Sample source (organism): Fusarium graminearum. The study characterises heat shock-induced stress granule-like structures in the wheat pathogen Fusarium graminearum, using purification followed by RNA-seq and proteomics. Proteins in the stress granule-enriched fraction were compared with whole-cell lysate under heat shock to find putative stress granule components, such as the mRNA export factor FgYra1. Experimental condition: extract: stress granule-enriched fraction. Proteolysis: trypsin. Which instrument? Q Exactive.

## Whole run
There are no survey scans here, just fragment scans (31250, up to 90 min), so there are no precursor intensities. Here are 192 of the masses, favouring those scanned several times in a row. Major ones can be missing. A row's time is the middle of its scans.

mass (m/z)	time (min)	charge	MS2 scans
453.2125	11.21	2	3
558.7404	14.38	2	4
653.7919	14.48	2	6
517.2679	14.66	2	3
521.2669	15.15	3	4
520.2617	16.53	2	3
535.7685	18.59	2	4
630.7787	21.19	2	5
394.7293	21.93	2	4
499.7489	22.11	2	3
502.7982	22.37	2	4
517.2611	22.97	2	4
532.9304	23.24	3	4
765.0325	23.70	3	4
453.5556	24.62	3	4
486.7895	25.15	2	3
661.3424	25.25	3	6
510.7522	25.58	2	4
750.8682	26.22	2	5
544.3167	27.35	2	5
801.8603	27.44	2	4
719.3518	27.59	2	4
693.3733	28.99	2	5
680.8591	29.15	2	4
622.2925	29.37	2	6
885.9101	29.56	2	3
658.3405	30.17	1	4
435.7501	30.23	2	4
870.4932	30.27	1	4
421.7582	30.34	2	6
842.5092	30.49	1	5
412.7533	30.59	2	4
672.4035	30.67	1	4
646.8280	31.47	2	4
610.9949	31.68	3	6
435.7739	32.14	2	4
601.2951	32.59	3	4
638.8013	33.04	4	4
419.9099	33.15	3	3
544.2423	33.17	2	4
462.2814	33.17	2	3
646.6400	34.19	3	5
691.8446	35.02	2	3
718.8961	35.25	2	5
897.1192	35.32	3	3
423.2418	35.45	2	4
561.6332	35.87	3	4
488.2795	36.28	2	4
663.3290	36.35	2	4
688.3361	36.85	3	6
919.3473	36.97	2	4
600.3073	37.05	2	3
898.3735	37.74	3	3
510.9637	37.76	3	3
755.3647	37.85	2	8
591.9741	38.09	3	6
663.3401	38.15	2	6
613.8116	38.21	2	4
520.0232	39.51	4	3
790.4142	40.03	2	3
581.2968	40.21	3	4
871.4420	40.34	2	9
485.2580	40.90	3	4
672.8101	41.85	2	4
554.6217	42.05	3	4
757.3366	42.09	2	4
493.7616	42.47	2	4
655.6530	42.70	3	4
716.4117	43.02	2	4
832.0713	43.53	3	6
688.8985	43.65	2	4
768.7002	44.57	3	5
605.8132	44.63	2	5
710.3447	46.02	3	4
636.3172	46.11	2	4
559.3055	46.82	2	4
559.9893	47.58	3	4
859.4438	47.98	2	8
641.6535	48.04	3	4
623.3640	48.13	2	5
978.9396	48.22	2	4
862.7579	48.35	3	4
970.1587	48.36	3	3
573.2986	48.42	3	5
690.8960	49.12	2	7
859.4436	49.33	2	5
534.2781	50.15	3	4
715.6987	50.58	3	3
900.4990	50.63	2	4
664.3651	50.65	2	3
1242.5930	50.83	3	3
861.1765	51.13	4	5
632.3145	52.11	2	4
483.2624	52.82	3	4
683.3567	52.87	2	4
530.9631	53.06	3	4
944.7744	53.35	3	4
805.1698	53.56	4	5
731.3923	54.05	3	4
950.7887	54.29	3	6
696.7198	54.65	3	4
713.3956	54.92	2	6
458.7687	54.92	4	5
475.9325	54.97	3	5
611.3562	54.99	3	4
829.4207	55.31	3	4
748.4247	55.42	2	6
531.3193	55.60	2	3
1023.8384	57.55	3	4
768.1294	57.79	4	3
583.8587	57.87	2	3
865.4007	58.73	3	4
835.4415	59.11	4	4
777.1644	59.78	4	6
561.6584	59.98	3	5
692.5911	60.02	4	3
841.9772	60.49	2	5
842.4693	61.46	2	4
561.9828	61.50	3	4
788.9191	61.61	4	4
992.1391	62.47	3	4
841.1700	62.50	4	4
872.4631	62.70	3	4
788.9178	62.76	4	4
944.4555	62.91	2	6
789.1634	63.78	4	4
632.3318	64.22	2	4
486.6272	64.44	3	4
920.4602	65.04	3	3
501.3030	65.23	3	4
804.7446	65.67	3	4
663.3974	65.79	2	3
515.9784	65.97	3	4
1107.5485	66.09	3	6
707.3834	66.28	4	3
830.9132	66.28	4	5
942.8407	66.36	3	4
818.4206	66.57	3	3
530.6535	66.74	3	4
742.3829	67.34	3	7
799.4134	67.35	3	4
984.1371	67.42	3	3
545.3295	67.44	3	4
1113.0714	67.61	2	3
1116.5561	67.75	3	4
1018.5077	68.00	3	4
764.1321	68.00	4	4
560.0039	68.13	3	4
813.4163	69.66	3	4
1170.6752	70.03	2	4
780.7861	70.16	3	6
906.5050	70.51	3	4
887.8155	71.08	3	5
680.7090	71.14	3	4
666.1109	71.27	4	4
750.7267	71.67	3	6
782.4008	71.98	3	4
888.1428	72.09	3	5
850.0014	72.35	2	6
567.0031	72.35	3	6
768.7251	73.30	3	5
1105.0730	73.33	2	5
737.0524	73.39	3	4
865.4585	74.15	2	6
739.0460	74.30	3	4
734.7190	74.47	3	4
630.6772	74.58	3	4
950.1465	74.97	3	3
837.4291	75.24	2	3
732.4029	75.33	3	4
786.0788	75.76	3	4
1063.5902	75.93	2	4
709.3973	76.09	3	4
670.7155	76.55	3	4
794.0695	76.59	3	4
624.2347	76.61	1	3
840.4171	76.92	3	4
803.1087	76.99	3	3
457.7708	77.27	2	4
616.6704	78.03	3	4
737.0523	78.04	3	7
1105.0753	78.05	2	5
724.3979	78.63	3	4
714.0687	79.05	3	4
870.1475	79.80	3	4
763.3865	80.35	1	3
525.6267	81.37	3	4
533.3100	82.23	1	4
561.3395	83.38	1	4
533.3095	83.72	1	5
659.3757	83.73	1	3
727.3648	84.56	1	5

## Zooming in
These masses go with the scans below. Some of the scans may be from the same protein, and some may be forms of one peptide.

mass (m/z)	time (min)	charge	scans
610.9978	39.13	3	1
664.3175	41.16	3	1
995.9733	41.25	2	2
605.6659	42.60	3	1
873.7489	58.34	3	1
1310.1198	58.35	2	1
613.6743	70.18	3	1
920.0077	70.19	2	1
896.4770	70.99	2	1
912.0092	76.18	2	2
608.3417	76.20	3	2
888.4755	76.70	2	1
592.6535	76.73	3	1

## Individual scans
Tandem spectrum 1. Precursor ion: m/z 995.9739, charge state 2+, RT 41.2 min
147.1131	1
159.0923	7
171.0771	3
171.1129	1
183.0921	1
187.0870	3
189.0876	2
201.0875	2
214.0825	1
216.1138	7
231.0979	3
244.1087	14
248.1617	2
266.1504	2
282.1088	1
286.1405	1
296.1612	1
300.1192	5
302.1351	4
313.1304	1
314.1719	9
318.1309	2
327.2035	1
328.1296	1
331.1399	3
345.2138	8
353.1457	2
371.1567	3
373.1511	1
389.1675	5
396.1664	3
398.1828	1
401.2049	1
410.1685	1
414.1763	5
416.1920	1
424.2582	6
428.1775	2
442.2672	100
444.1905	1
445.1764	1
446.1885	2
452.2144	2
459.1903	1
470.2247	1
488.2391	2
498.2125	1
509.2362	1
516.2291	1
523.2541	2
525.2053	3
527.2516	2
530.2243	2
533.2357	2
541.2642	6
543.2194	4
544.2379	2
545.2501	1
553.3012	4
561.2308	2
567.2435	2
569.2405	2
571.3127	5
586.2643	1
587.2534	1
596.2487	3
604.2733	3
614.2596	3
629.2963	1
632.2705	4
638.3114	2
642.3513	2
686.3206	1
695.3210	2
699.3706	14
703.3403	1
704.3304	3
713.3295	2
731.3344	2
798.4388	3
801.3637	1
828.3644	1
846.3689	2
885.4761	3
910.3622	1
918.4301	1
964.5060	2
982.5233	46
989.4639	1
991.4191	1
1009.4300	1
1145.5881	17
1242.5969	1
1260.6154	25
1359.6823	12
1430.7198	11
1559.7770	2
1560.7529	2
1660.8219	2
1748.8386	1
Peak identities: {"y1 +K": 147.1131, "y2 +T": 248.1617, "y3 +P": 345.2138, "y4 +P": 442.2672, "y5 +E": 571.3127, "y6 +A": 642.3513, "y7 +G": 699.3706, "y8 +V": 798.4388, "y9 +S": 885.4761, "y10 +P": 982.5233, "y11 +Y": 1145.5881, "y12 +D": 1260.6154, "y13 +V": 1359.6823, "y14 +A": 1430.7198, "y15 +E": 1559.7770, "y16 +T": 1660.8219, "b2 +GW": 244.1087, "b3 +S": 331.1399, "b5 +TE": 561.2308, "b6 +A": 632.2705, "b7 +V": 731.3344, "b8 +D": 846.3689, "b9 +Y": 1009.4300, "y3-H2O": 327.2035, "y4-H2O": 424.2582, "y5-H2O": 553.3012, "y10-H2O": 964.5060, "y12-H2O": 1242.5969, "b3-H2O": 313.1304, "b4-H2O": 414.1763, "b5-H2O": 543.2194, "b6-H2O": 614.2596, "b7-H2O": 713.3295, "b9-H2O": 991.4191, "a2": 216.1138, "a5": 533.2357, "a6": 604.2733, "a7": 703.3403, "internal ST-H2O": 171.0771, "internal AV": 171.1129, "internal ST": 189.0876, "internal EA": 201.0875, "internal TE": 231.0979, "internal AVD": 286.1405, "internal PPT": 296.1612, "internal STE-H2O": 300.1192, "internal TEA": 302.1351, "internal STE": 318.1309, "internal STEA": 389.1675, "internal TEAV": 401.2049, "internal PSVGAE": 541.2642, "imm. W": 159.0923}
Best candidate: GWSTEAVDYPSVGAEPPTK
Confidence: 99%
Source protein: AB hydrolase-1 domain-containing protein (FUG_LOCUS35217, A0A2H3FKL3, Gibberella zeae)

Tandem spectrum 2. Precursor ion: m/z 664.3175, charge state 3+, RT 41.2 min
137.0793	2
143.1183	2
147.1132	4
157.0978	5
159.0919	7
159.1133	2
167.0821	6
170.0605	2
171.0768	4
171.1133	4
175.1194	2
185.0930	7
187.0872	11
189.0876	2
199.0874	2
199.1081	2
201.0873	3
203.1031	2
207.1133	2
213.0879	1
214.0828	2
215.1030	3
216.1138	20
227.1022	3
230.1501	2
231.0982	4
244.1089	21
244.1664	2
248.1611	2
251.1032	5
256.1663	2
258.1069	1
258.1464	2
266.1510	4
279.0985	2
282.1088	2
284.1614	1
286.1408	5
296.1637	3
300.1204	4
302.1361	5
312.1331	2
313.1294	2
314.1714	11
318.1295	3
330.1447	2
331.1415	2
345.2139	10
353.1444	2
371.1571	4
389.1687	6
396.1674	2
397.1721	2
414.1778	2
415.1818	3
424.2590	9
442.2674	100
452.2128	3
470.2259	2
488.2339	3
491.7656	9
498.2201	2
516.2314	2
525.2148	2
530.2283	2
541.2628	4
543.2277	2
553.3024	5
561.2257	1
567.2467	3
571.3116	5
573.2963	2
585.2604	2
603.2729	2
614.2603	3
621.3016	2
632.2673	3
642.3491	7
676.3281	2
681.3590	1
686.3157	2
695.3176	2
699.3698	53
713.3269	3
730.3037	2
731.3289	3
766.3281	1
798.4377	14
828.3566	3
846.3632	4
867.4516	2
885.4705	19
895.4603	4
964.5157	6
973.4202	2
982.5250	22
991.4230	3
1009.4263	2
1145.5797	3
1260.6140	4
Same neutral mass as scan 1, at another charge and at about the same time. Recurring here: that scan's y5, y6, y7, y8, y9, y10, y11 and y12.
Peak identities: {"y1 +K": 147.1132, "y2 +T": 248.1611, "y3 +P": 345.2139, "y4 +P": 442.2674, "y5 +E": 571.3116, "y6 +A": 642.3491, "y7 +G": 699.3698, "y8 +V": 798.4377, "y9 +S": 885.4705, "y10 +P": 982.5250, "y10^2+": 491.7656, "y11 +Y": 1145.5797, "y11^2+": 573.2963, "y12 +D": 1260.6140, "b2 +GW": 244.1089, "b3 +S": 331.1415, "b6 +TEA": 632.2673, "b8 +VD": 846.3632, "b9 +Y": 1009.4263, "y2-H2O": 230.1501, "y4-H2O": 424.2590, "y5-H2O": 553.3024, "y7-H2O": 681.3590, "y9-H2O": 867.4516, "y10-H2O": 964.5157, "b3-H2O": 313.1294, "b4-H2O": 414.1778, "b6-H2O": 614.2603, "b7-H2O": 713.3269, "b8-H2O": 828.3566, "b9-H2O": 991.4230, "a2": 216.1138, "internal AV-CO": 143.1183, "internal VG": 157.0978, "internal PS-H2O": 167.0821, "internal ST-H2O": 171.0768, "internal AV": 171.1133, "internal PS": 185.0930, "internal ST": 189.0876, "internal PT": 199.1081, "internal EA": 201.0873, "internal TE-CO": 203.1031, "internal TE-H2O": 213.0879, "internal VD": 215.1030, "internal EP": 227.1022, "internal TE": 231.0982, "internal DY-CO": 251.1032, "internal GAE": 258.1069, "internal PSV-H2O": 266.1510, "internal DY": 279.0985, "internal PSV": 284.1614, "internal AVD": 286.1408, "internal PPT": 296.1637, "internal STE-H2O": 300.1204, "internal TEA": 302.1361, "internal STE": 318.1295, "internal STEA": 389.1687, "internal EAVD": 415.1818, "internal PSVGAE": 541.2628, "imm. W": 159.0919}
Best candidate: GWSTEAVDYPSVGAEPPTK
Confidence: 99%
Source protein: AB hydrolase-1 domain-containing protein (FUG_LOCUS35217, A0A2H3FKL3, Gibberella zeae)

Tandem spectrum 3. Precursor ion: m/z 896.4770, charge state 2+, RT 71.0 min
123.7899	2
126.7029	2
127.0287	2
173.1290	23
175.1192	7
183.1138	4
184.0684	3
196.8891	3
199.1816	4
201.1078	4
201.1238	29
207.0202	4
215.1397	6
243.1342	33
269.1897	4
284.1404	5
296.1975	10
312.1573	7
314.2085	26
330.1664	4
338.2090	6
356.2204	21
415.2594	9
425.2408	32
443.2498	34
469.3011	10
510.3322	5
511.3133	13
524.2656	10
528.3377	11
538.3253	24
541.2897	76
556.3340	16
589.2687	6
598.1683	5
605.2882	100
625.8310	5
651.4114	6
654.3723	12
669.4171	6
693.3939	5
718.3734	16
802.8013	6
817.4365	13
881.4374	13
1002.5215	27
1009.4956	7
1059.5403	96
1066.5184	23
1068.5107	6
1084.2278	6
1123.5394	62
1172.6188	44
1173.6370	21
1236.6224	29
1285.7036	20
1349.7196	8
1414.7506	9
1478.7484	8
Peak identities: {"y1 +R": 175.1192, "y4 +PWM(+15.99)": 605.2882, "y5 +L": 718.3734, "y6 +Y": 881.4374, "y7 +Q": 1009.4956, "y8 +G": 1066.5184, "y9 +G": 1123.5394, "y10 +L": 1236.6224, "y11 +L": 1349.7196, "y12 +E": 1478.7484, "b2 +SI": 201.1238, "b3 +L": 314.2085, "b4 +E": 443.2498, "b5 +L": 556.3340, "b6 +L": 669.4171, "y4-CH4SO": 541.2897, "y5-CH4SO": 654.3723, "y6-CH4SO": 817.4365, "y8-CH4SO": 1002.5215, "y9-CH4SO": 1059.5403, "y10-CH4SO": 1172.6188, "y11-CH4SO": 1285.7036, "y12-CH4SO": 1414.7506, "b2-H2O": 183.1138, "b3-H2O": 296.1975, "b4-H2O": 425.2408, "b5-H2O": 538.3253, "b6-H2O": 651.4114, "a2": 173.1290, "a4": 415.2594, "a5": 528.3377, "internal LE-CO": 215.1397, "internal LE": 243.1342, "internal PW": 284.1404, "internal ILE-H2O": 338.2090, "internal ILE": 356.2204, "internal ILEL": 469.3011}
Best candidate: SILELLGGQYLPWM(+15.99)R
Confidence: 99%
Source protein: AB hydrolase-1 domain-containing protein (FUG_LOCUS35217, A0A2H3FKL3, Gibberella zeae)

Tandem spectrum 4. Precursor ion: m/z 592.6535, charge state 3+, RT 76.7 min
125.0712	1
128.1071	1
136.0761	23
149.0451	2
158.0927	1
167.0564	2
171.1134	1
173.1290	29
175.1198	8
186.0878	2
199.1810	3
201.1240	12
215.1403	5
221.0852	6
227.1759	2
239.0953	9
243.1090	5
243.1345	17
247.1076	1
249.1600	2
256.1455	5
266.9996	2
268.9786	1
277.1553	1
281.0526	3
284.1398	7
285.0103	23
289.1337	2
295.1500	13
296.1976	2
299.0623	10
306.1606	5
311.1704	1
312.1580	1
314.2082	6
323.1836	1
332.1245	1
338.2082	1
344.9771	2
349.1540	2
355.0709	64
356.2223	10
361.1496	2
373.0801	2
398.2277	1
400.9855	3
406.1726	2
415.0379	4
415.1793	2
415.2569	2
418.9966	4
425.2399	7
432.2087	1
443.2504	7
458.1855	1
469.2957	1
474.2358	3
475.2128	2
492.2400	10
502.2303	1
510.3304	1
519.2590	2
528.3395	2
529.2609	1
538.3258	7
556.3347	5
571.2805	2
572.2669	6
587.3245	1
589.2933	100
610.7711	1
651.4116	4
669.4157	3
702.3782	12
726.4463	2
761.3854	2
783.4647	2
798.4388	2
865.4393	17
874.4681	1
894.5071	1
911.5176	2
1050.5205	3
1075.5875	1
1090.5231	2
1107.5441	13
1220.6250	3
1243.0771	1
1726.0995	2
Compared with scan 3, the neutral mass is about 16.00 Da lighter. Recurring here: that scan's b2, b3, b4, b5, b6 and y1. Shifted by that mass: scan 3's y4 to 589.2933, y5 to 702.3782, y6 to 865.4393, y8 to 1050.5205, y9 to 1107.5441.
Peak identities: {"y1 +R": 175.1198, "y2 +M": 306.1606, "y3 +W": 492.2400, "y4 +P": 589.2933, "y4^2+": 295.1500, "y5 +L": 702.3782, "y6 +Y": 865.4393, "y8 +GQ": 1050.5205, "y9 +G": 1107.5441, "y10 +L": 1220.6250, "b2 +SI": 201.1240, "b3 +L": 314.2082, "b4 +E": 443.2504, "b5 +L": 556.3347, "b6 +L": 669.4157, "b7 +G": 726.4463, "b8 +G": 783.4647, "b9 +Q": 911.5176, "y1-NH3": 158.0927, "y2-NH3": 289.1337, "y3-NH3": 475.2128, "y4-H2O": 571.2805, "y4-NH3": 572.2669, "y9-NH3": 1090.5231, "b3-H2O": 296.1976, "b4-H2O": 425.2399, "b5-H2O": 538.3258, "b6-H2O": 651.4116, "a2": 173.1290, "a4": 415.2569, "a5": 528.3395, "internal LG": 171.1134, "internal GQ": 186.0878, "internal IL-CO": 199.1810, "internal LE-CO": 215.1403, "internal IL": 227.1759, "internal GGQ": 243.1090, "internal LE": 243.1345, "internal YL-CO": 249.1600, "internal PW-CO": 256.1455, "internal YL": 277.1553, "internal PW": 284.1398, "internal GQY": 349.1540, "internal GGQY": 406.1726, "internal PWM": 415.1793, "imm. Y": 136.0761}
Best candidate: SILELLGGQYLPWMR
Confidence: 99%
Source protein: AB hydrolase-1 domain-containing protein (FUG_LOCUS35217, A0A2H3FKL3, Gibberella zeae)

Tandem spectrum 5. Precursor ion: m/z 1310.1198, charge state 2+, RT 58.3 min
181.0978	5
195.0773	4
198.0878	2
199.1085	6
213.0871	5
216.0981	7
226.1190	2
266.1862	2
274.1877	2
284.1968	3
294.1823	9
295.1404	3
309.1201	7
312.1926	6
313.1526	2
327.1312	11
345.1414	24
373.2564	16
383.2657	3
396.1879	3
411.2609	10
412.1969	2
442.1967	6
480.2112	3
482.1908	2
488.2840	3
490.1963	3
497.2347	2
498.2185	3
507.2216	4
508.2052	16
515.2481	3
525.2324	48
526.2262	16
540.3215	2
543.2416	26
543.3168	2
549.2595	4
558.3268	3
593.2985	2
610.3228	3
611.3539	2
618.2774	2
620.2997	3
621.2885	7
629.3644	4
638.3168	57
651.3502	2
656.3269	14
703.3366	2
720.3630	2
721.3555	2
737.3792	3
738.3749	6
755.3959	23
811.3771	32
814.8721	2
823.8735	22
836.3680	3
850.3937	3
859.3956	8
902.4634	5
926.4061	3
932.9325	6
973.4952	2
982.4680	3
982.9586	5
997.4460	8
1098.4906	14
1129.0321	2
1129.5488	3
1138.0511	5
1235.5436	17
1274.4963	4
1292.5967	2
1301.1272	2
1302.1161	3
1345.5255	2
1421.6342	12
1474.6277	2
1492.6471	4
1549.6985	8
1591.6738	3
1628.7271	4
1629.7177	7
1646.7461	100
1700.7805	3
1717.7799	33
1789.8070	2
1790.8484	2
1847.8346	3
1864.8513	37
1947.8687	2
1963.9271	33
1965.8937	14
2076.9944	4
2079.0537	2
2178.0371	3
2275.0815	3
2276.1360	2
Peak identities: {"y2 +VR": 274.1877, "y3 +V": 373.2564, "y4 +D": 488.2840, "y5 +Y": 651.3502, "y6 +C(+57.02)": 811.3771, "y7 +D": 926.4061, "y8 +A": 997.4460, "y9 +T": 1098.4906, "y10 +H": 1235.5436, "y11 +W": 1421.6342, "y12 +A": 1492.6471, "y13 +G": 1549.6985, "y14 +P": 1646.7461, "y14^2+": 823.8735, "y15 +A": 1717.7799, "y15^2+": 859.3956, "y16 +F": 1864.8513, "y16^2+": 932.9325, "y17 +V": 1963.9271, "y17^2+": 982.4680, "y18 +I": 2076.9944, "y19 +T": 2178.0371, "y20 +P": 2275.0815, "y20^2+": 1138.0511, "b3 +(+42.01)-STN": 345.1414, "b4 +P": 442.1967, "b5 +T": 543.2416, "b6 +I": 656.3269, "b7 +V": 755.3959, "b8 +F": 902.4634, "b9 +A": 973.4952, "y14-H2O": 1628.7271, "y14-NH3": 1629.7177, "y14-H2O^2+": 814.8721, "y15-H2O^2+": 850.3937, "y16-NH3": 1847.8346, "y20-H2O^2+": 1129.0321, "y20-NH3^2+": 1129.5488, "b2-H2O": 213.0871, "b3-H2O": 327.1312, "b5-H2O": 525.2324, "b6-H2O": 638.3168, "b7-H2O": 737.3792, "b7-NH3": 738.3749, "b17-H2O": 1790.8484, "a5": 515.2481, "precursor-H2O^2+": 1301.1272, "internal PT-H2O": 181.0978, "internal TN-H2O": 198.0878, "internal PT": 199.1085, "internal TN": 216.0981, "internal APG": 226.1190, "internal PTI-H2O": 294.1823, "internal TNP-H2O": 295.1404, "internal PTI": 312.1926, "internal TNP": 313.1526, "internal PTIV": 411.2609, "internal PGAW": 412.1969, "internal PGAWH": 549.2595, "internal PTIVF": 558.3268, "internal PTIVFA": 629.3644}
Best candidate: (+42.01)-STNPTIVFAPGAWHTADC(+57.02)YDVVR
Confidence: 99%
Source protein: AB hydrolase-1 domain-containing protein (FUG_LOCUS35217, A0A2H3FKL3, Gibberella zeae)

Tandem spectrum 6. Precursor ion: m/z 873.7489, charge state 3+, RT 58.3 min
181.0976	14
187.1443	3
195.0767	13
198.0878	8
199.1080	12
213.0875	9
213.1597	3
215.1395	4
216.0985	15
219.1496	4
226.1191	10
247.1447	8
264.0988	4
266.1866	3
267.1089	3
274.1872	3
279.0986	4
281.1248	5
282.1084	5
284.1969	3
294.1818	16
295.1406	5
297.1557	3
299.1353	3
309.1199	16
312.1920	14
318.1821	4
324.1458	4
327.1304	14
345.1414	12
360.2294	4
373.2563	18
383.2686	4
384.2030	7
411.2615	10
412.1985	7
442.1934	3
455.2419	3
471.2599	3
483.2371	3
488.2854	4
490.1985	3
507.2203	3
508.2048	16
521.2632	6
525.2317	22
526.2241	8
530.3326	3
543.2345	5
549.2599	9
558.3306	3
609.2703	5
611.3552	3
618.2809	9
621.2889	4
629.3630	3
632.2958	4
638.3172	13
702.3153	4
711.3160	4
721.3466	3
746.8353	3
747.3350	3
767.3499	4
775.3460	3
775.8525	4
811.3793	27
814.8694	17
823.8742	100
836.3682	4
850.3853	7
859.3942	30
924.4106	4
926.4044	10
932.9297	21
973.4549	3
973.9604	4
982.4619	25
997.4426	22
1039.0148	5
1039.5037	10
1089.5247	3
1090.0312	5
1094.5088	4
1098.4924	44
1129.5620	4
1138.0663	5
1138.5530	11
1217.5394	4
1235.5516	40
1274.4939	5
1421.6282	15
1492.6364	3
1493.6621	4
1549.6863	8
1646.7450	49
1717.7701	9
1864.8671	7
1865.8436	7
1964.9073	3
Same neutral mass as scan 5, at another charge and at about the same time. Recurring here: that scan's y14, y14^2+, y15, y15^2+, y16, y16^2+, y17^2+ and y20^2+.
Peak identities: {"y2 +VR": 274.1872, "y3 +V": 373.2563, "y4 +D": 488.2854, "y6 +C(+57.02)Y": 811.3793, "y7 +D": 926.4044, "y8 +A": 997.4426, "y9 +T": 1098.4924, "y10 +H": 1235.5516, "y10^2+": 618.2809, "y11 +W": 1421.6282, "y11^2+": 711.3160, "y12^2+ +A": 746.8353, "y13 +G": 1549.6863, "y13^2+": 775.3460, "y14 +P": 1646.7450, "y14^2+": 823.8742, "y15 +A": 1717.7701, "y15^2+": 859.3942, "y16 +F": 1864.8671, "y16^2+": 932.9297, "y17^2+ +V": 982.4619, "y18^2+ +I": 1039.0148, "y19^2+ +T": 1089.5247, "y20^2+ +P": 1138.0663, "b3 +(+42.01)-STN": 345.1414, "b4 +P": 442.1934, "b5 +T": 543.2345, "y4-NH3": 471.2599, "y10-H2O": 1217.5394, "y10-H2O^2+": 609.2703, "y11-H2O^2+": 702.3153, "y14-H2O^2+": 814.8694, "y15-H2O^2+": 850.3853, "y16-NH3^2+": 924.4106, "y17-H2O^2+": 973.4549, "y17-NH3^2+": 973.9604, "b2-H2O": 213.0875, "b3-H2O": 327.1304, "b5-H2O": 525.2317, "b6-H2O": 638.3172, "internal PT-H2O": 181.0976, "internal TI-CO": 187.1443, "internal TN-H2O": 198.0878, "internal PT": 199.1080, "internal IV": 213.1597, "internal TI": 215.1395, "internal TN": 216.0985, "internal VF-CO": 219.1496, "internal APG": 226.1191, "internal VF": 247.1447, "internal YD": 279.0986, "internal PTI-H2O": 294.1818, "internal APGA": 297.1557, "internal PTI": 312.1920, "internal VFA": 318.1821, "internal WH": 324.1458, "internal IVF": 360.2294, "internal PTIV": 411.2615, "internal PGAW": 412.1985, "internal PGAWH": 549.2599, "internal PTIVF": 558.3306, "internal PTIVFA": 629.3630, "y12^2+ isotope": 747.3350, "y13^2+ isotope": 775.8525, "y19^2+ isotope": 1090.0312}
Best candidate: (+42.01)-STNPTIVFAPGAWHTADC(+57.02)YDVVR
Confidence: 99%
Source protein: AB hydrolase-1 domain-containing protein (FUG_LOCUS35217, A0A2H3FKL3, Gibberella zeae)

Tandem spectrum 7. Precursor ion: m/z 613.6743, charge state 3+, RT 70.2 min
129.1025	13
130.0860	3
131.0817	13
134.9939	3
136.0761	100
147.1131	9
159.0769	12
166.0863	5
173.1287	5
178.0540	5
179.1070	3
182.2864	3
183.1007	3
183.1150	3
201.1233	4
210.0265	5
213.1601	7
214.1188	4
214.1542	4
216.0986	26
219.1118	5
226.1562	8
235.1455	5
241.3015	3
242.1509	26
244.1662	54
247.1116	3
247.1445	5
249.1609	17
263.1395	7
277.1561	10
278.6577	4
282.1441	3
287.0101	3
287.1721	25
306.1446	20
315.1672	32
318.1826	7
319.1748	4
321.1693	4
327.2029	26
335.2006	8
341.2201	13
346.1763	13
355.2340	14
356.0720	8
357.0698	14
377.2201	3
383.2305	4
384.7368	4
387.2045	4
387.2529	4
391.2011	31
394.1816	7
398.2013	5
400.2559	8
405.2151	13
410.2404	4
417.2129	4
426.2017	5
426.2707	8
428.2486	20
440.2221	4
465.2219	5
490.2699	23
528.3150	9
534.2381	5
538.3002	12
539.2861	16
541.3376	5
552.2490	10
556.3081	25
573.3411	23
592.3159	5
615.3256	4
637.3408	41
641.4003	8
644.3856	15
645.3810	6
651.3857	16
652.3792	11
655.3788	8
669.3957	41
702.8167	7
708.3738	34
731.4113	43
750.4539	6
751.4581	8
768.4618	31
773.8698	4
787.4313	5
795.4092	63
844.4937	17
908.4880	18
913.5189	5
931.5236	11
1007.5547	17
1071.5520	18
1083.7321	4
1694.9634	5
Peak identities: {"y1 +K": 147.1131, "y2 +P": 244.1662, "y3 +M(+15.99)": 391.2011, "y4 +V": 490.2699, "y5 +F": 637.3408, "y5^2+": 319.1748, "y6 +A": 708.3738, "y7 +S": 795.4092, "y7^2+": 398.2013, "y8 +L": 908.4880, "y9 +Y": 1071.5520, "b2 +TG": 159.0769, "b3 +G": 216.0986, "b4 +V": 315.1672, "b5 +I": 428.2486, "b6 +Q": 556.3081, "b7 +L": 669.3957, "b8 +V": 768.4618, "b9 +Y": 931.5236, "y1-H2O": 129.1025, "y1-NH3": 130.0860, "y2-H2O": 226.1562, "y3-CH4SO": 327.2029, "y4-CH4SO": 426.2707, "y5-CH4SO": 573.3411, "y6-NH3^2+": 346.1763, "y7-CH4SO": 731.4113, "y8-CH4SO": 844.4937, "y9-CH4SO": 1007.5547, "b5-H2O": 410.2404, "b6-H2O": 538.3002, "b6-NH3": 539.2861, "b7-H2O": 651.3857, "b8-H2O": 750.4539, "b9-H2O": 913.5189, "a2": 131.0817, "a4": 287.1721, "a5": 400.2559, "a6": 528.3150, "a7": 641.4003, "internal LS-CO": 173.1287, "internal LS-H2O": 183.1150, "internal LS": 201.1233, "internal VI": 213.1601, "internal GGV": 214.1188, "internal IQ-CO": 214.1542, "internal AF": 219.1118, "internal VY-CO": 235.1455, "internal IQ": 242.1509, "internal VM(+15.99)": 247.1116, "internal FV": 247.1445, "internal YL-CO": 249.1609, "internal VY": 263.1395, "internal YL": 277.1561, "internal SAF": 306.1446, "internal AFV": 318.1826, "internal VIQ": 341.2201, "internal IQL": 355.2340, "internal FVM(+15.99)": 394.1816, "internal SAFV": 405.2151, "imm. Y": 136.0761}
Best candidate: TGGVIQLVYLSAFVM(+15.99)PK
Confidence: 99%
Source protein: AB hydrolase-1 domain-containing protein (FUG_LOCUS35217, A0A2H3FKL3, Gibberella zeae)

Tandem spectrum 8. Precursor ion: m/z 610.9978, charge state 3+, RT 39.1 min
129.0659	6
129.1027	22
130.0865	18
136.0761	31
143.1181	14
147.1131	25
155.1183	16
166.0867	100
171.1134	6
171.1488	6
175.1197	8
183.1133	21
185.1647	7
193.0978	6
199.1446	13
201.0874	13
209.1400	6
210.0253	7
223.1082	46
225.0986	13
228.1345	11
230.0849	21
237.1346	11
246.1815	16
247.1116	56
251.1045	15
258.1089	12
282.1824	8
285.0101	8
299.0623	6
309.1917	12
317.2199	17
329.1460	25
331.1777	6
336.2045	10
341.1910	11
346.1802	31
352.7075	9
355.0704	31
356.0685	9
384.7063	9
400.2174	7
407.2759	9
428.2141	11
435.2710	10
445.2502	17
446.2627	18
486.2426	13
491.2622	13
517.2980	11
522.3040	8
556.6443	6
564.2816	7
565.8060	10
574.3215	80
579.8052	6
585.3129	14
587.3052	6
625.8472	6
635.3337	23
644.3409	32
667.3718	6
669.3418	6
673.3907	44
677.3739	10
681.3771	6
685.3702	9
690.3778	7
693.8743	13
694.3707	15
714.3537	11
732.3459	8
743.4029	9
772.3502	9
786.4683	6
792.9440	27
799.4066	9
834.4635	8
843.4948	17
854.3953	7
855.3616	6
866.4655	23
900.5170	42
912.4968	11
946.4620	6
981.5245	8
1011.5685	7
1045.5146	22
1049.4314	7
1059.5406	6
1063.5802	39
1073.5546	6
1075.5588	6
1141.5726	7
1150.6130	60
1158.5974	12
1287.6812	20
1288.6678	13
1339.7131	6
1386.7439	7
Peak identities: {"y1 +K": 147.1131, "y2 +V": 246.1815, "y3 +A": 317.2199, "y4 +E": 446.2627, "y5 +A": 517.2980, "y6 +G": 574.3215, "y7 +V": 673.3907, "y8 +L": 786.4683, "y9 +G": 843.4948, "y10 +G": 900.5170, "y11 +Y": 1063.5802, "y12 +S": 1150.6130, "y13 +H": 1287.6812, "y13^2+": 644.3409, "y14 +V": 1386.7439, "y14^2+": 693.8743, "y15^2+ +V": 743.4029, "y16^2+ +V": 792.9440, "y17^2+ +M(+15.99)": 866.4655, "b2 +VM(+15.99)": 247.1116, "b3 +V": 346.1802, "b4 +V": 445.2502, "b6 +VH": 681.3771, "b6^2+": 341.1910, "b7^2+ +S": 384.7063, "b10 +YGG": 1045.5146, "b11 +L": 1158.5974, "b11^2+": 579.8052, "y1-H2O": 129.1027, "y1-NH3": 130.0865, "y13-H2O^2+": 635.3337, "y17-CH4SO^2+": 834.4635, "b2-CH4SO": 183.1133, "b3-CH4SO": 282.1824, "internal GA": 129.0659, "internal GL-CO": 143.1181, "internal GL": 171.1134, "internal VV-CO": 171.1488, "internal VV": 199.1446, "internal AE": 201.0874, "internal VH-CO": 209.1400, "internal SY-CO": 223.1082, "internal HS": 225.0986, "internal GGL": 228.1345, "internal VH": 237.1346, "internal SY": 251.1045, "internal GAE": 258.1089, "internal GAEA": 329.1460, "internal VVH": 336.2045, "internal VVVH": 435.2710, "imm. Y": 136.0761, "y14^2+ isotope": 694.3707}
Best candidate: VM(+15.99)VVVHSYGGLVGAEAVK
Confidence: 99%
Source protein: AB hydrolase-1 domain-containing protein (FUG_LOCUS35217, A0A2H3FKL3, Gibberella zeae)

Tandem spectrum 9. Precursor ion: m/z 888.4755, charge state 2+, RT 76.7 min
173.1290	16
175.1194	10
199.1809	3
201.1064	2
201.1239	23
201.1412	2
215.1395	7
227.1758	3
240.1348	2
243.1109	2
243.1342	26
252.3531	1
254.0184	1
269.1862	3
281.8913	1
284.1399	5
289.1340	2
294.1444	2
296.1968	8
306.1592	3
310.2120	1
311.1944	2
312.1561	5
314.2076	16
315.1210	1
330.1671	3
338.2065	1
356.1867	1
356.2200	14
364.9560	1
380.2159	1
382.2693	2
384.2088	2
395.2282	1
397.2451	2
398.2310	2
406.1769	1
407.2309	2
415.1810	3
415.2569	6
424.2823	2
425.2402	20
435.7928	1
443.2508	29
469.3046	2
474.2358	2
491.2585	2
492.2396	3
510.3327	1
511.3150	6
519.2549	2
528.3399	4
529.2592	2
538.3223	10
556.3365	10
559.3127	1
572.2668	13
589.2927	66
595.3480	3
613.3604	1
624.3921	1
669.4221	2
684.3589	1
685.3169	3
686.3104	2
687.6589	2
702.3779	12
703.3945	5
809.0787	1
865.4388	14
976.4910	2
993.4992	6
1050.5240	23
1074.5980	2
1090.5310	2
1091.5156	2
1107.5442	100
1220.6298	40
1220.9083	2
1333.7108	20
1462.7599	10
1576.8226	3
Same neutral mass as scan 4, in a different charge state and at about the same time. Recurring here: that scan's y2, y3, y4, y5, y6, y8, y9 and y10.
Peak identities: {"y1 +R": 175.1194, "y2 +M": 306.1592, "y3 +W": 492.2396, "y4 +P": 589.2927, "y5 +L": 702.3779, "y6 +Y": 865.4388, "y7 +Q": 993.4992, "y8 +G": 1050.5240, "y9 +G": 1107.5442, "y10 +L": 1220.6298, "y11 +L": 1333.7108, "y12 +E": 1462.7599, "b2 +SI": 201.1239, "b3 +L": 314.2076, "b4 +E": 443.2508, "b5 +L": 556.3365, "b6 +L": 669.4221, "y2-NH3": 289.1340, "y4-NH3": 572.2668, "b3-H2O": 296.1968, "b4-H2O": 425.2402, "b5-H2O": 538.3223, "a2": 173.1290, "a4": 415.2569, "a5": 528.3399, "internal IL-CO": 199.1809, "internal LE-CO": 215.1395, "internal IL": 227.1758, "internal GGQ": 243.1109, "internal LE": 243.1342, "internal PW": 284.1399, "internal ILE-H2O": 338.2065, "internal ILE": 356.2200, "internal PWM": 415.1810, "internal ILEL": 469.3046}
Best candidate: SILELLGGQYLPWMR
Confidence: 99%
Source protein: AB hydrolase-1 domain-containing protein (FUG_LOCUS35217, A0A2H3FKL3, Gibberella zeae)

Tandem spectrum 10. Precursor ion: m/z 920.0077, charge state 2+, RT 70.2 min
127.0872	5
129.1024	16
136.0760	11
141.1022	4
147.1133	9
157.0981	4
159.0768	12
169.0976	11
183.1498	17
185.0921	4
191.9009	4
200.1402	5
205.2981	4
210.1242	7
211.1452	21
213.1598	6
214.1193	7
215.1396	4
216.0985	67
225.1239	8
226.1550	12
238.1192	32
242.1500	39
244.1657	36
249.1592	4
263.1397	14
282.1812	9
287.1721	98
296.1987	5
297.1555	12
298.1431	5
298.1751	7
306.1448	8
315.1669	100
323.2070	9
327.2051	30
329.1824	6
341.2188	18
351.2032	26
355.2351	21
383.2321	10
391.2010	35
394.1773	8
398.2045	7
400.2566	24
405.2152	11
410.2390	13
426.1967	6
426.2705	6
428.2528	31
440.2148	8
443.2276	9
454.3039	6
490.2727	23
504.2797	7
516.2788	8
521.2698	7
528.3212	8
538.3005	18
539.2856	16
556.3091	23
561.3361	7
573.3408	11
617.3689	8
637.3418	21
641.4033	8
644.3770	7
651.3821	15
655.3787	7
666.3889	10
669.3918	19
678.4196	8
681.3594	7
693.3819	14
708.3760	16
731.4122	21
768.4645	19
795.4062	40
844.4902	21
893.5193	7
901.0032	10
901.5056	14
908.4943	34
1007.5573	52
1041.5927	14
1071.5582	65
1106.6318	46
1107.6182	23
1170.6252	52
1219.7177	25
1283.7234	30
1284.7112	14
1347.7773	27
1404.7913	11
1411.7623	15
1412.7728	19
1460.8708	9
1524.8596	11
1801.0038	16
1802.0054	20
Same neutral mass as scan 7, in a different charge state and at about the same time. Shared peaks include scan 7's y2, y3, y4, y5, y6, y7, y8 and y9.
Peak identities: {"y1 +K": 147.1133, "y2 +P": 244.1657, "y3 +M(+15.99)": 391.2010, "y4 +V": 490.2727, "y5 +F": 637.3418, "y6 +A": 708.3760, "y7 +S": 795.4062, "y8 +L": 908.4943, "y9 +Y": 1071.5582, "y10 +V": 1170.6252, "y11 +L": 1283.7234, "y12 +Q": 1411.7623, "y13 +I": 1524.8596, "b2 +TG": 159.0768, "b3 +G": 216.0985, "b4 +V": 315.1669, "b5 +I": 428.2528, "b6 +Q": 556.3091, "b7 +L": 669.3918, "b8 +V": 768.4645, "y1-H2O": 129.1024, "y2-H2O": 226.1550, "y3-CH4SO": 327.2051, "y4-CH4SO": 426.2705, "y5-CH4SO": 573.3408, "y6-CH4SO": 644.3770, "y7-CH4SO": 731.4122, "y8-CH4SO": 844.4902, "y9-CH4SO": 1007.5573, "y10-CH4SO": 1106.6318, "y11-CH4SO": 1219.7177, "y12-CH4SO": 1347.7773, "b4-H2O": 297.1555, "b5-H2O": 410.2390, "b6-H2O": 538.3005, "b6-NH3": 539.2856, "b7-H2O": 651.3821, "a4": 287.1721, "a5": 400.2566, "a7": 641.4033, "internal GV": 157.0981, "internal VI": 213.1598, "internal GGV": 214.1193, "internal IQ": 242.1500, "internal VY": 263.1397, "internal SAF": 306.1448, "internal VIQ": 341.2188, "internal IQL": 355.2351, "internal FVM(+15.99)": 394.1773, "internal SAFV": 405.2152, "internal VIQL": 454.3039, "internal QLVY": 504.2797, "imm. Y": 136.0760, "y12 isotope": 1412.7728}
Best candidate: TGGVIQLVYLSAFVM(+15.99)PK
Confidence: 99%
Source protein: AB hydrolase-1 domain-containing protein (FUG_LOCUS35217, A0A2H3FKL3, Gibberella zeae)

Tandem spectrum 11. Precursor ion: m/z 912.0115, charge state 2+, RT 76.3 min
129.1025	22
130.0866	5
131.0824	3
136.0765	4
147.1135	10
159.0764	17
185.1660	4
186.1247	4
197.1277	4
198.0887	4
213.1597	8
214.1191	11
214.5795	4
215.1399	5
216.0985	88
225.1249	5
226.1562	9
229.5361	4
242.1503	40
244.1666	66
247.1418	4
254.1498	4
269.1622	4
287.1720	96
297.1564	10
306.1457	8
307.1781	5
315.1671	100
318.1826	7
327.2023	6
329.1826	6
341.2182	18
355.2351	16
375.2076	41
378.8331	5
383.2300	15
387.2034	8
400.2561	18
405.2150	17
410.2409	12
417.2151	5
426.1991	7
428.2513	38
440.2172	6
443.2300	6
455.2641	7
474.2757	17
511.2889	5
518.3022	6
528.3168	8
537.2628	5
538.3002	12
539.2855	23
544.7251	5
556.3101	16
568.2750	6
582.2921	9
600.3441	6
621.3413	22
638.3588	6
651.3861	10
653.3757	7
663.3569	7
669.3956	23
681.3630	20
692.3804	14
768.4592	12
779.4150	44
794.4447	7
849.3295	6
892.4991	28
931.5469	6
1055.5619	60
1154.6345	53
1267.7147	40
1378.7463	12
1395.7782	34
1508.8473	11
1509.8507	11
Compared with scan 10, this peptide measures about 15.99 Da lighter. The peaks in common include scan 10's b3, b4, b5, b6, b7, b8, y1 and y2. Shifted by that mass: that scan's y3 to 375.2076, y4 to 474.2757, y5 to 621.3413, y6 to 692.3804, y7 to 779.4150.
Peak identities: {"y1 +K": 147.1135, "y2 +P": 244.1666, "y3 +M": 375.2076, "y4 +V": 474.2757, "y5 +F": 621.3413, "y6 +A": 692.3804, "y7 +S": 779.4150, "y8 +L": 892.4991, "y9 +Y": 1055.5619, "y10 +V": 1154.6345, "y11 +L": 1267.7147, "y12 +Q": 1395.7782, "y13 +I": 1508.8473, "b2 +TG": 159.0764, "b3 +G": 216.0985, "b4 +V": 315.1671, "b5 +I": 428.2513, "b6 +Q": 556.3101, "b7 +L": 669.3956, "b8 +V": 768.4592, "y1-H2O": 129.1025, "y1-NH3": 130.0866, "y2-H2O": 226.1562, "y12-NH3": 1378.7463, "b3-H2O": 198.0887, "b4-H2O": 297.1564, "b5-H2O": 410.2409, "b6-H2O": 538.3002, "b6-NH3": 539.2855, "b7-H2O": 651.3861, "a2": 131.0824, "a4": 287.1720, "a5": 400.2561, "a6": 528.3168, "internal VI-CO": 185.1660, "internal VI": 213.1597, "internal GGV": 214.1191, "internal IQ": 242.1503, "internal SAF": 306.1457, "internal AFV": 318.1826, "internal GGVI": 327.2023, "internal VIQ": 341.2182, "internal IQL": 355.2351, "internal SAFV": 405.2150, "imm. Y": 136.0765, "y13 isotope": 1509.8507}
Best candidate: TGGVIQLVYLSAFVMPK
Confidence: 99%
Source protein: AB hydrolase-1 domain-containing protein (FUG_LOCUS35217, A0A2H3FKL3, Gibberella zeae)

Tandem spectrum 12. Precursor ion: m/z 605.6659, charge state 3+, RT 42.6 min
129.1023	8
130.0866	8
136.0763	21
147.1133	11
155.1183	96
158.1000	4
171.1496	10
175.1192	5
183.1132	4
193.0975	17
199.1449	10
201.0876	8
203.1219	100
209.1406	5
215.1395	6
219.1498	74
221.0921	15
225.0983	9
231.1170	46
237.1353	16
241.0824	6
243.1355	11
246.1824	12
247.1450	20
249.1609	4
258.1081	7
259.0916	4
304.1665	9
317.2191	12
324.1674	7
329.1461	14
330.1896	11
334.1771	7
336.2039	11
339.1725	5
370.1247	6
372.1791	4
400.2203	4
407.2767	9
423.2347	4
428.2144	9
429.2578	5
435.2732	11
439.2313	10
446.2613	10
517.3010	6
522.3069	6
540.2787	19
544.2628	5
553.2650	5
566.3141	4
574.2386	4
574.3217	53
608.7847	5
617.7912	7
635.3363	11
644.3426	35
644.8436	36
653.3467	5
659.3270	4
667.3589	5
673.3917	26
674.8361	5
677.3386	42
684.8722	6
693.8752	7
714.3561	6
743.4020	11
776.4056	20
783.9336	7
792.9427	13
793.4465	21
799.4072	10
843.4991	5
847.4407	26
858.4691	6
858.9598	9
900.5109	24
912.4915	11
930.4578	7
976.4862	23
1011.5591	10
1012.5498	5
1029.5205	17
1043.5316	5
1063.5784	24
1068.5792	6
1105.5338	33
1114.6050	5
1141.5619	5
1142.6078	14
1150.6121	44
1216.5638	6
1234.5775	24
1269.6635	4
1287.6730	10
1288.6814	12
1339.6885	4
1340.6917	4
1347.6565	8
Against scan 8, the neutral mass is about 16.00 Da lighter. Recurring here: that scan's y10, y11, y12, y13, y13^2+, y14^2+, y15^2+ and y16^2+. Moved by the same mass: scan 8's b2 to 231.1170, b3 to 330.1896, b4 to 429.2578, b10 to 1029.5205, b11 to 1142.6078.
Peak identities: {"y1 +K": 147.1133, "y2 +V": 246.1824, "y3 +A": 317.2191, "y4 +E": 446.2613, "y5 +A": 517.3010, "y6 +G": 574.3217, "y7 +V": 673.3917, "y9 +GL": 843.4991, "y10 +G": 900.5109, "y11 +Y": 1063.5784, "y12 +S": 1150.6121, "y13 +H": 1287.6730, "y13^2+": 644.3426, "y14^2+ +V": 693.8752, "y15^2+ +V": 743.4020, "y16^2+ +V": 792.9427, "y17^2+ +M": 858.4691, "b2 +VM": 231.1170, "b3 +V": 330.1896, "b4 +V": 429.2578, "b10": 1029.5205, "b11 +L": 1142.6078, "y1-H2O": 129.1023, "y1-NH3": 130.0866, "y13-H2O": 1269.6635, "y13-H2O^2+": 635.3363, "y14-H2O^2+": 684.8722, "y16-H2O^2+": 783.9336, "b16-H2O^2+": 776.4056, "a2": 203.1219, "a11": 1114.6050, "internal VV-CO": 171.1496, "internal YG-CO": 193.0975, "internal VV": 199.1449, "internal AE": 201.0876, "internal VH-CO": 209.1406, "internal YG": 221.0921, "internal HS": 225.0983, "internal VH": 237.1353, "internal GAE": 258.1081, "internal VHS": 324.1674, "internal GAEA": 329.1461, "internal VVH": 336.2039, "internal VVHS": 423.2347, "internal VVVH": 435.2732, "imm. Y": 136.0763, "y13^2+ isotope": 644.8436, "y16^2+ isotope": 793.4465, "y13 isotope": 1288.6814}
Best candidate: VMVVVHSYGGLVGAEAVK
Confidence: 99%
Source protein: AB hydrolase-1 domain-containing protein (FUG_LOCUS35217, A0A2H3FKL3, Gibberella zeae)
Further peaks fit a co-eluting peptide: FVGYLEEEAVHTYTR (3+), giving y1 175.1192, b2 247.1450, b3 304.1665, y3 439.2313, y4 540.2787, y5 677.3386, y7 847.4407, y8 976.4862, y9 1105.5338, y10 1234.5775, y11 1347.6565

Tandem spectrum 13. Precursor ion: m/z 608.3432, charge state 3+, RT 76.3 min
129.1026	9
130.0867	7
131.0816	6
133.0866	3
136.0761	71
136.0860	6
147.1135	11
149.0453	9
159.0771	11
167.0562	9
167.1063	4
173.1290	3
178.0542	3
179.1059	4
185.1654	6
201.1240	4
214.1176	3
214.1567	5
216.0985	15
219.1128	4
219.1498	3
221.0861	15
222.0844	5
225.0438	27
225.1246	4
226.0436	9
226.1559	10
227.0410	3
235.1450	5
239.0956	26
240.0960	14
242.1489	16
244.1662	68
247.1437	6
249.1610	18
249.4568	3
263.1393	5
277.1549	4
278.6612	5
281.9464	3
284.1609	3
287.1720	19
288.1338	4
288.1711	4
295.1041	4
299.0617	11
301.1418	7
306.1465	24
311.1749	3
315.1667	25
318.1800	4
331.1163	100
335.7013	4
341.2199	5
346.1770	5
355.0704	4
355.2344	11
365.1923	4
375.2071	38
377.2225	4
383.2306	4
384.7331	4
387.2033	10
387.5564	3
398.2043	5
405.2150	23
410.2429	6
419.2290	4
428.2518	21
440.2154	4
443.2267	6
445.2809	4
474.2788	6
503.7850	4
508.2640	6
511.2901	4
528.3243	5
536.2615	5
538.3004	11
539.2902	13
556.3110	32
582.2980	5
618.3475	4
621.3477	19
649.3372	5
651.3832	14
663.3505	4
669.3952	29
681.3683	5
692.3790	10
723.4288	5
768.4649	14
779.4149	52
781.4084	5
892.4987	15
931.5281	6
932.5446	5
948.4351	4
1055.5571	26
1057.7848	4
The same neutral mass as scan 11, at another charge and at about the same time. Recurring here: scan 11's y2, y3, y4, y5, y6, y7, y8 and y9.
Peak identities: {"y1 +K": 147.1135, "y2 +P": 244.1662, "y3 +M": 375.2071, "y4 +V": 474.2788, "y5 +F": 621.3477, "y5^2+": 311.1749, "y6 +A": 692.3790, "y7 +S": 779.4149, "y8 +L": 892.4987, "y9 +Y": 1055.5571, "b2 +TG": 159.0771, "b3 +G": 216.0985, "b4 +V": 315.1667, "b5 +I": 428.2518, "b6 +Q": 556.3110, "b7 +L": 669.3952, "b8 +V": 768.4649, "b9 +Y": 931.5281, "y1-H2O": 129.1026, "y1-NH3": 130.0867, "y2-H2O": 226.1559, "b5-H2O": 410.2429, "b6-H2O": 538.3004, "b7-H2O": 651.3832, "a2": 131.0816, "a4": 287.1720, "internal LS-CO": 173.1290, "internal LS": 201.1240, "internal GGV": 214.1176, "internal IQ-CO": 214.1567, "internal AF": 219.1128, "internal FV-CO": 219.1498, "internal VY-CO": 235.1450, "internal IQ": 242.1489, "internal FV": 247.1437, "internal YL-CO": 249.1610, "internal VY": 263.1393, "internal YL": 277.1549, "internal SAF-H2O": 288.1338, "internal SAF": 306.1465, "internal AFV": 318.1800, "internal VIQ": 341.2199, "internal IQL": 355.2344, "internal SAFV": 405.2150, "internal LSAF": 419.2290, "imm. Y": 136.0761}
Best candidate: TGGVIQLVYLSAFVMPK
Confidence: 99%
Source protein: AB hydrolase-1 domain-containing protein (FUG_LOCUS35217, A0A2H3FKL3, Gibberella zeae)

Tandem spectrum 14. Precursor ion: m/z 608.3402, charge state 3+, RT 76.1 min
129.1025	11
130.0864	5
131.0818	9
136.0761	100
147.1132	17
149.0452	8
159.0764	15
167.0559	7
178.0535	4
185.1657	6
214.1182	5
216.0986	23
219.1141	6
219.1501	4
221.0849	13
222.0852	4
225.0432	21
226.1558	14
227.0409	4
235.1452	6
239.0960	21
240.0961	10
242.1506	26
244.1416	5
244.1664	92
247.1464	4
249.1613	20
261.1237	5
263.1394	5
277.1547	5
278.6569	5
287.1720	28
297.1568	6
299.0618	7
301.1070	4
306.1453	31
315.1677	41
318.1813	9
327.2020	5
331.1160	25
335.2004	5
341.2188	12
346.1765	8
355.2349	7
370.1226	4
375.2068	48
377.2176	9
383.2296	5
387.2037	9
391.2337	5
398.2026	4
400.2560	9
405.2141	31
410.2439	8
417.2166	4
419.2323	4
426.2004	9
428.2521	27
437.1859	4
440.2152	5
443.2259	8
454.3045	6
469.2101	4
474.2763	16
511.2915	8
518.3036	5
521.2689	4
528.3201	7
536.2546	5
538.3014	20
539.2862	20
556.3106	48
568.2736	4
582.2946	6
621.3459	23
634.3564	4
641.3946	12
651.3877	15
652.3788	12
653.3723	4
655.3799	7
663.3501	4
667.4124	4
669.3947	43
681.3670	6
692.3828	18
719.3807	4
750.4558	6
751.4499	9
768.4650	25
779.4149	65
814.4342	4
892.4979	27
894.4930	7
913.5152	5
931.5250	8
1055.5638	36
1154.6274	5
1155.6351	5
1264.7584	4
Same precursor as scan 13 and at about the same time. Recurring here: that scan's y2, y3, y4, y5, y6, y7, y8 and y9.
Peak identities: {"y1 +K": 147.1132, "y2 +P": 244.1664, "y3 +M": 375.2068, "y4 +V": 474.2763, "y5 +F": 621.3459, "y6 +A": 692.3828, "y7 +S": 779.4149, "y8 +L": 892.4979, "y9 +Y": 1055.5638, "y10 +V": 1154.6274, "y11^2+ +L": 634.3564, "b2 +TG": 159.0764, "b3 +G": 216.0986, "b4 +V": 315.1677, "b5 +I": 428.2521, "b6 +Q": 556.3106, "b7 +L": 669.3947, "b8 +V": 768.4650, "b9 +Y": 931.5250, "y1-H2O": 129.1025, "y1-NH3": 130.0864, "y2-H2O": 226.1558, "b4-H2O": 297.1568, "b5-H2O": 410.2439, "b6-H2O": 538.3014, "b6-NH3": 539.2862, "b7-H2O": 651.3877, "b8-H2O": 750.4558, "b9-H2O": 913.5152, "a2": 131.0818, "a4": 287.1720, "a5": 400.2560, "internal GGV": 214.1182, "internal AF": 219.1141, "internal FV-CO": 219.1501, "internal VY-CO": 235.1452, "internal IQ": 242.1506, "internal FV": 247.1464, "internal YL-CO": 249.1613, "internal VY": 263.1394, "internal YL": 277.1547, "internal SAF": 306.1453, "internal AFV": 318.1813, "internal GGVI": 327.2020, "internal VIQ": 341.2188, "internal IQL": 355.2349, "internal SAFV": 405.2141, "internal LSAF": 419.2323, "internal VIQL": 454.3045, "imm. Y": 136.0761, "y10 isotope": 1155.6351}
Best candidate: TGGVIQLVYLSAFVMPK
Confidence: 99%
Source protein: AB hydrolase-1 domain-containing protein (FUG_LOCUS35217, A0A2H3FKL3, Gibberella zeae)

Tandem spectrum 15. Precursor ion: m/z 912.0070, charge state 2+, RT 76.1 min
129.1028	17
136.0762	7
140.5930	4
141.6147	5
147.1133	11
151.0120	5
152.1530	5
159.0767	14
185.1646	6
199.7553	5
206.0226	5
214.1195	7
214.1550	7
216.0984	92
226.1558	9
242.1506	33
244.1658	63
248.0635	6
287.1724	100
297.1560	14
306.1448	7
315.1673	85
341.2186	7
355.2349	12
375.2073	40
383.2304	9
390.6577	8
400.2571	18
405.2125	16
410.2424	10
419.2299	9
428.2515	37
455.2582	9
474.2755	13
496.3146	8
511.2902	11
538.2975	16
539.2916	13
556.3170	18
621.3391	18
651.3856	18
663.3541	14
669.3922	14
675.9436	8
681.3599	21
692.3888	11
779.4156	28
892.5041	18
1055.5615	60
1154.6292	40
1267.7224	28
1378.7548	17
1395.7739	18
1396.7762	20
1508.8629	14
The same neutral mass as scan 14, in a different charge state and at about the same time. Shared peaks include that scan's y3, y4, y5, y6, y7, y8, y9 and y10.
Peak identities: {"y1 +K": 147.1133, "y2 +P": 244.1658, "y3 +M": 375.2073, "y4 +V": 474.2755, "y5 +F": 621.3391, "y6 +A": 692.3888, "y7 +S": 779.4156, "y8 +L": 892.5041, "y9 +Y": 1055.5615, "y10 +V": 1154.6292, "y11 +L": 1267.7224, "y12 +Q": 1395.7739, "y13 +I": 1508.8629, "b2 +TG": 159.0767, "b3 +G": 216.0984, "b4 +V": 315.1673, "b5 +I": 428.2515, "b7 +QL": 669.3922, "y1-H2O": 129.1028, "y2-H2O": 226.1558, "y12-NH3": 1378.7548, "b4-H2O": 297.1560, "b5-H2O": 410.2424, "b6-H2O": 538.2975, "b7-H2O": 651.3856, "a4": 287.1724, "a5": 400.2571, "internal GGV": 214.1195, "internal IQ-CO": 214.1550, "internal IQ": 242.1506, "internal SAF": 306.1448, "internal VIQ": 341.2186, "internal IQL": 355.2349, "internal SAFV": 405.2125, "internal LSAF": 419.2299, "imm. Y": 136.0762, "y12 isotope": 1396.7762}
Best candidate: TGGVIQLVYLSAFVMPK
Confidence: 99%
Source protein: AB hydrolase-1 domain-containing protein (FUG_LOCUS35217, A0A2H3FKL3, Gibberella zeae)

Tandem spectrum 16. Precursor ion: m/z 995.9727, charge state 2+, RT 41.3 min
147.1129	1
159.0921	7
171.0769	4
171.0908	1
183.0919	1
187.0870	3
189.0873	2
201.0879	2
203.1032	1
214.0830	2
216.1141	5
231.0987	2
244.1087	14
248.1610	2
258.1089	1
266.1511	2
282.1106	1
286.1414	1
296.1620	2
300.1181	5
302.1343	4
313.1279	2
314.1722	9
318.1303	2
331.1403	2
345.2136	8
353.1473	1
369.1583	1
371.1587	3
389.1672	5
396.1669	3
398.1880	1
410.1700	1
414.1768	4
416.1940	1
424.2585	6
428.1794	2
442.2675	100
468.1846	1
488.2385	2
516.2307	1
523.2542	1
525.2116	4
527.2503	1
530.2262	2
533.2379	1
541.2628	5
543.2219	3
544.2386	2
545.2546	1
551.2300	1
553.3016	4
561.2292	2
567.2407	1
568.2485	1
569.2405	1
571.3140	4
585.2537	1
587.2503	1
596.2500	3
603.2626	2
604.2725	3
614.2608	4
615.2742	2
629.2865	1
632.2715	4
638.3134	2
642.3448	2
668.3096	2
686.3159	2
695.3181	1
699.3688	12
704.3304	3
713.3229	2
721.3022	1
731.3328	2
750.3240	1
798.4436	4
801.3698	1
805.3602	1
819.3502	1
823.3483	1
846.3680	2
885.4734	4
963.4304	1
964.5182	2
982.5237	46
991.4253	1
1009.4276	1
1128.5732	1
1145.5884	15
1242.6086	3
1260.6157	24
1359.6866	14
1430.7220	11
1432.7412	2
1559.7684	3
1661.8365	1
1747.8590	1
The same neutral mass as scan 2, at another charge and at about the same time. The peaks in common include scan 2's y5, y6, y7, y8, y9, y10, y11 and y12.
Peak identities: {"y1 +K": 147.1129, "y2 +T": 248.1610, "y3 +P": 345.2136, "y4 +P": 442.2675, "y5 +E": 571.3140, "y6 +A": 642.3448, "y7 +G": 699.3688, "y8 +V": 798.4436, "y9 +S": 885.4734, "y10 +P": 982.5237, "y11 +Y": 1145.5884, "y12 +D": 1260.6157, "y13 +V": 1359.6866, "y14 +A": 1430.7220, "y15 +E": 1559.7684, "y17 +ST": 1747.8590, "b2 +GW": 244.1087, "b3 +S": 331.1403, "b5 +TE": 561.2292, "b6 +A": 632.2715, "b7 +V": 731.3328, "b8 +D": 846.3680, "b9 +Y": 1009.4276, "y4-H2O": 424.2585, "y5-H2O": 553.3016, "y10-H2O": 964.5182, "y11-NH3": 1128.5732, "y12-H2O": 1242.6086, "b3-H2O": 313.1279, "b4-H2O": 414.1768, "b5-H2O": 543.2219, "b6-H2O": 614.2608, "b7-H2O": 713.3229, "b9-H2O": 991.4253, "a2": 216.1141, "a5": 533.2379, "a6": 604.2725, "internal ST-H2O": 171.0769, "internal ST": 189.0873, "internal EA": 201.0879, "internal TE-CO": 203.1032, "internal TE": 231.0987, "internal GAE": 258.1089, "internal AVD": 286.1414, "internal PPT": 296.1620, "internal STE-H2O": 300.1181, "internal TEA": 302.1343, "internal STE": 318.1303, "internal STEA": 389.1672, "internal PSVGAE": 541.2628, "imm. W": 159.0921}
Best candidate: GWSTEAVDYPSVGAEPPTK
Confidence: 99%
Source protein: AB hydrolase-1 domain-containing protein (FUG_LOCUS35217, A0A2H3FKL3, Gibberella zeae)

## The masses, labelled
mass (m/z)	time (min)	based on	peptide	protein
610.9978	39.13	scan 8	VM(+15.99)VVVHSYGGLVGAEAVK	AB hydrolase-1 domain-containing protein (A0A2H3FKL3)
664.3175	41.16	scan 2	GWSTEAVDYPSVGAEPPTK	AB hydrolase-1 domain-containing protein (A0A2H3FKL3)
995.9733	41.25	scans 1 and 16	GWSTEAVDYPSVGAEPPTK	AB hydrolase-1 domain-containing protein (A0A2H3FKL3)
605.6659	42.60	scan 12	VMVVVHSYGGLVGAEAVK	AB hydrolase-1 domain-containing protein (A0A2H3FKL3)
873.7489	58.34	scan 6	(+42.01)-STNPTIVFAPGAWHTADC(+57.02)YDVVR	AB hydrolase-1 domain-containing protein (A0A2H3FKL3)
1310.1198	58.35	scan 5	(+42.01)-STNPTIVFAPGAWHTADC(+57.02)YDVVR	AB hydrolase-1 domain-containing protein (A0A2H3FKL3)
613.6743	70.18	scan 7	TGGVIQLVYLSAFVM(+15.99)PK	AB hydrolase-1 domain-containing protein (A0A2H3FKL3)
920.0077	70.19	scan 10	TGGVIQLVYLSAFVM(+15.99)PK	AB hydrolase-1 domain-containing protein (A0A2H3FKL3)
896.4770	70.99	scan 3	SILELLGGQYLPWM(+15.99)R	AB hydrolase-1 domain-containing protein (A0A2H3FKL3)
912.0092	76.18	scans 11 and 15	TGGVIQLVYLSAFVMPK	AB hydrolase-1 domain-containing protein (A0A2H3FKL3)
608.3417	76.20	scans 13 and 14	TGGVIQLVYLSAFVMPK	AB hydrolase-1 domain-containing protein (A0A2H3FKL3)
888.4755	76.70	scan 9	SILELLGGQYLPWMR	AB hydrolase-1 domain-containing protein (A0A2H3FKL3)
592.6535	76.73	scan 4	SILELLGGQYLPWMR	AB hydrolase-1 domain-containing protein (A0A2H3FKL3)

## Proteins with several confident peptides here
- Scans 1, 2, 3, 4, 5, 6, 7, 8, 9, 10, 11, 12, 13, 14, 15 and 16: 5 peptides of AB hydrolase-1 domain-containing protein (FUG_LOCUS35217, A0A2H3FKL3, Gibberella zeae). These scans cover residues 2-24, 31-49, 72-89, 102-118 and 121-135 of its 251 residues.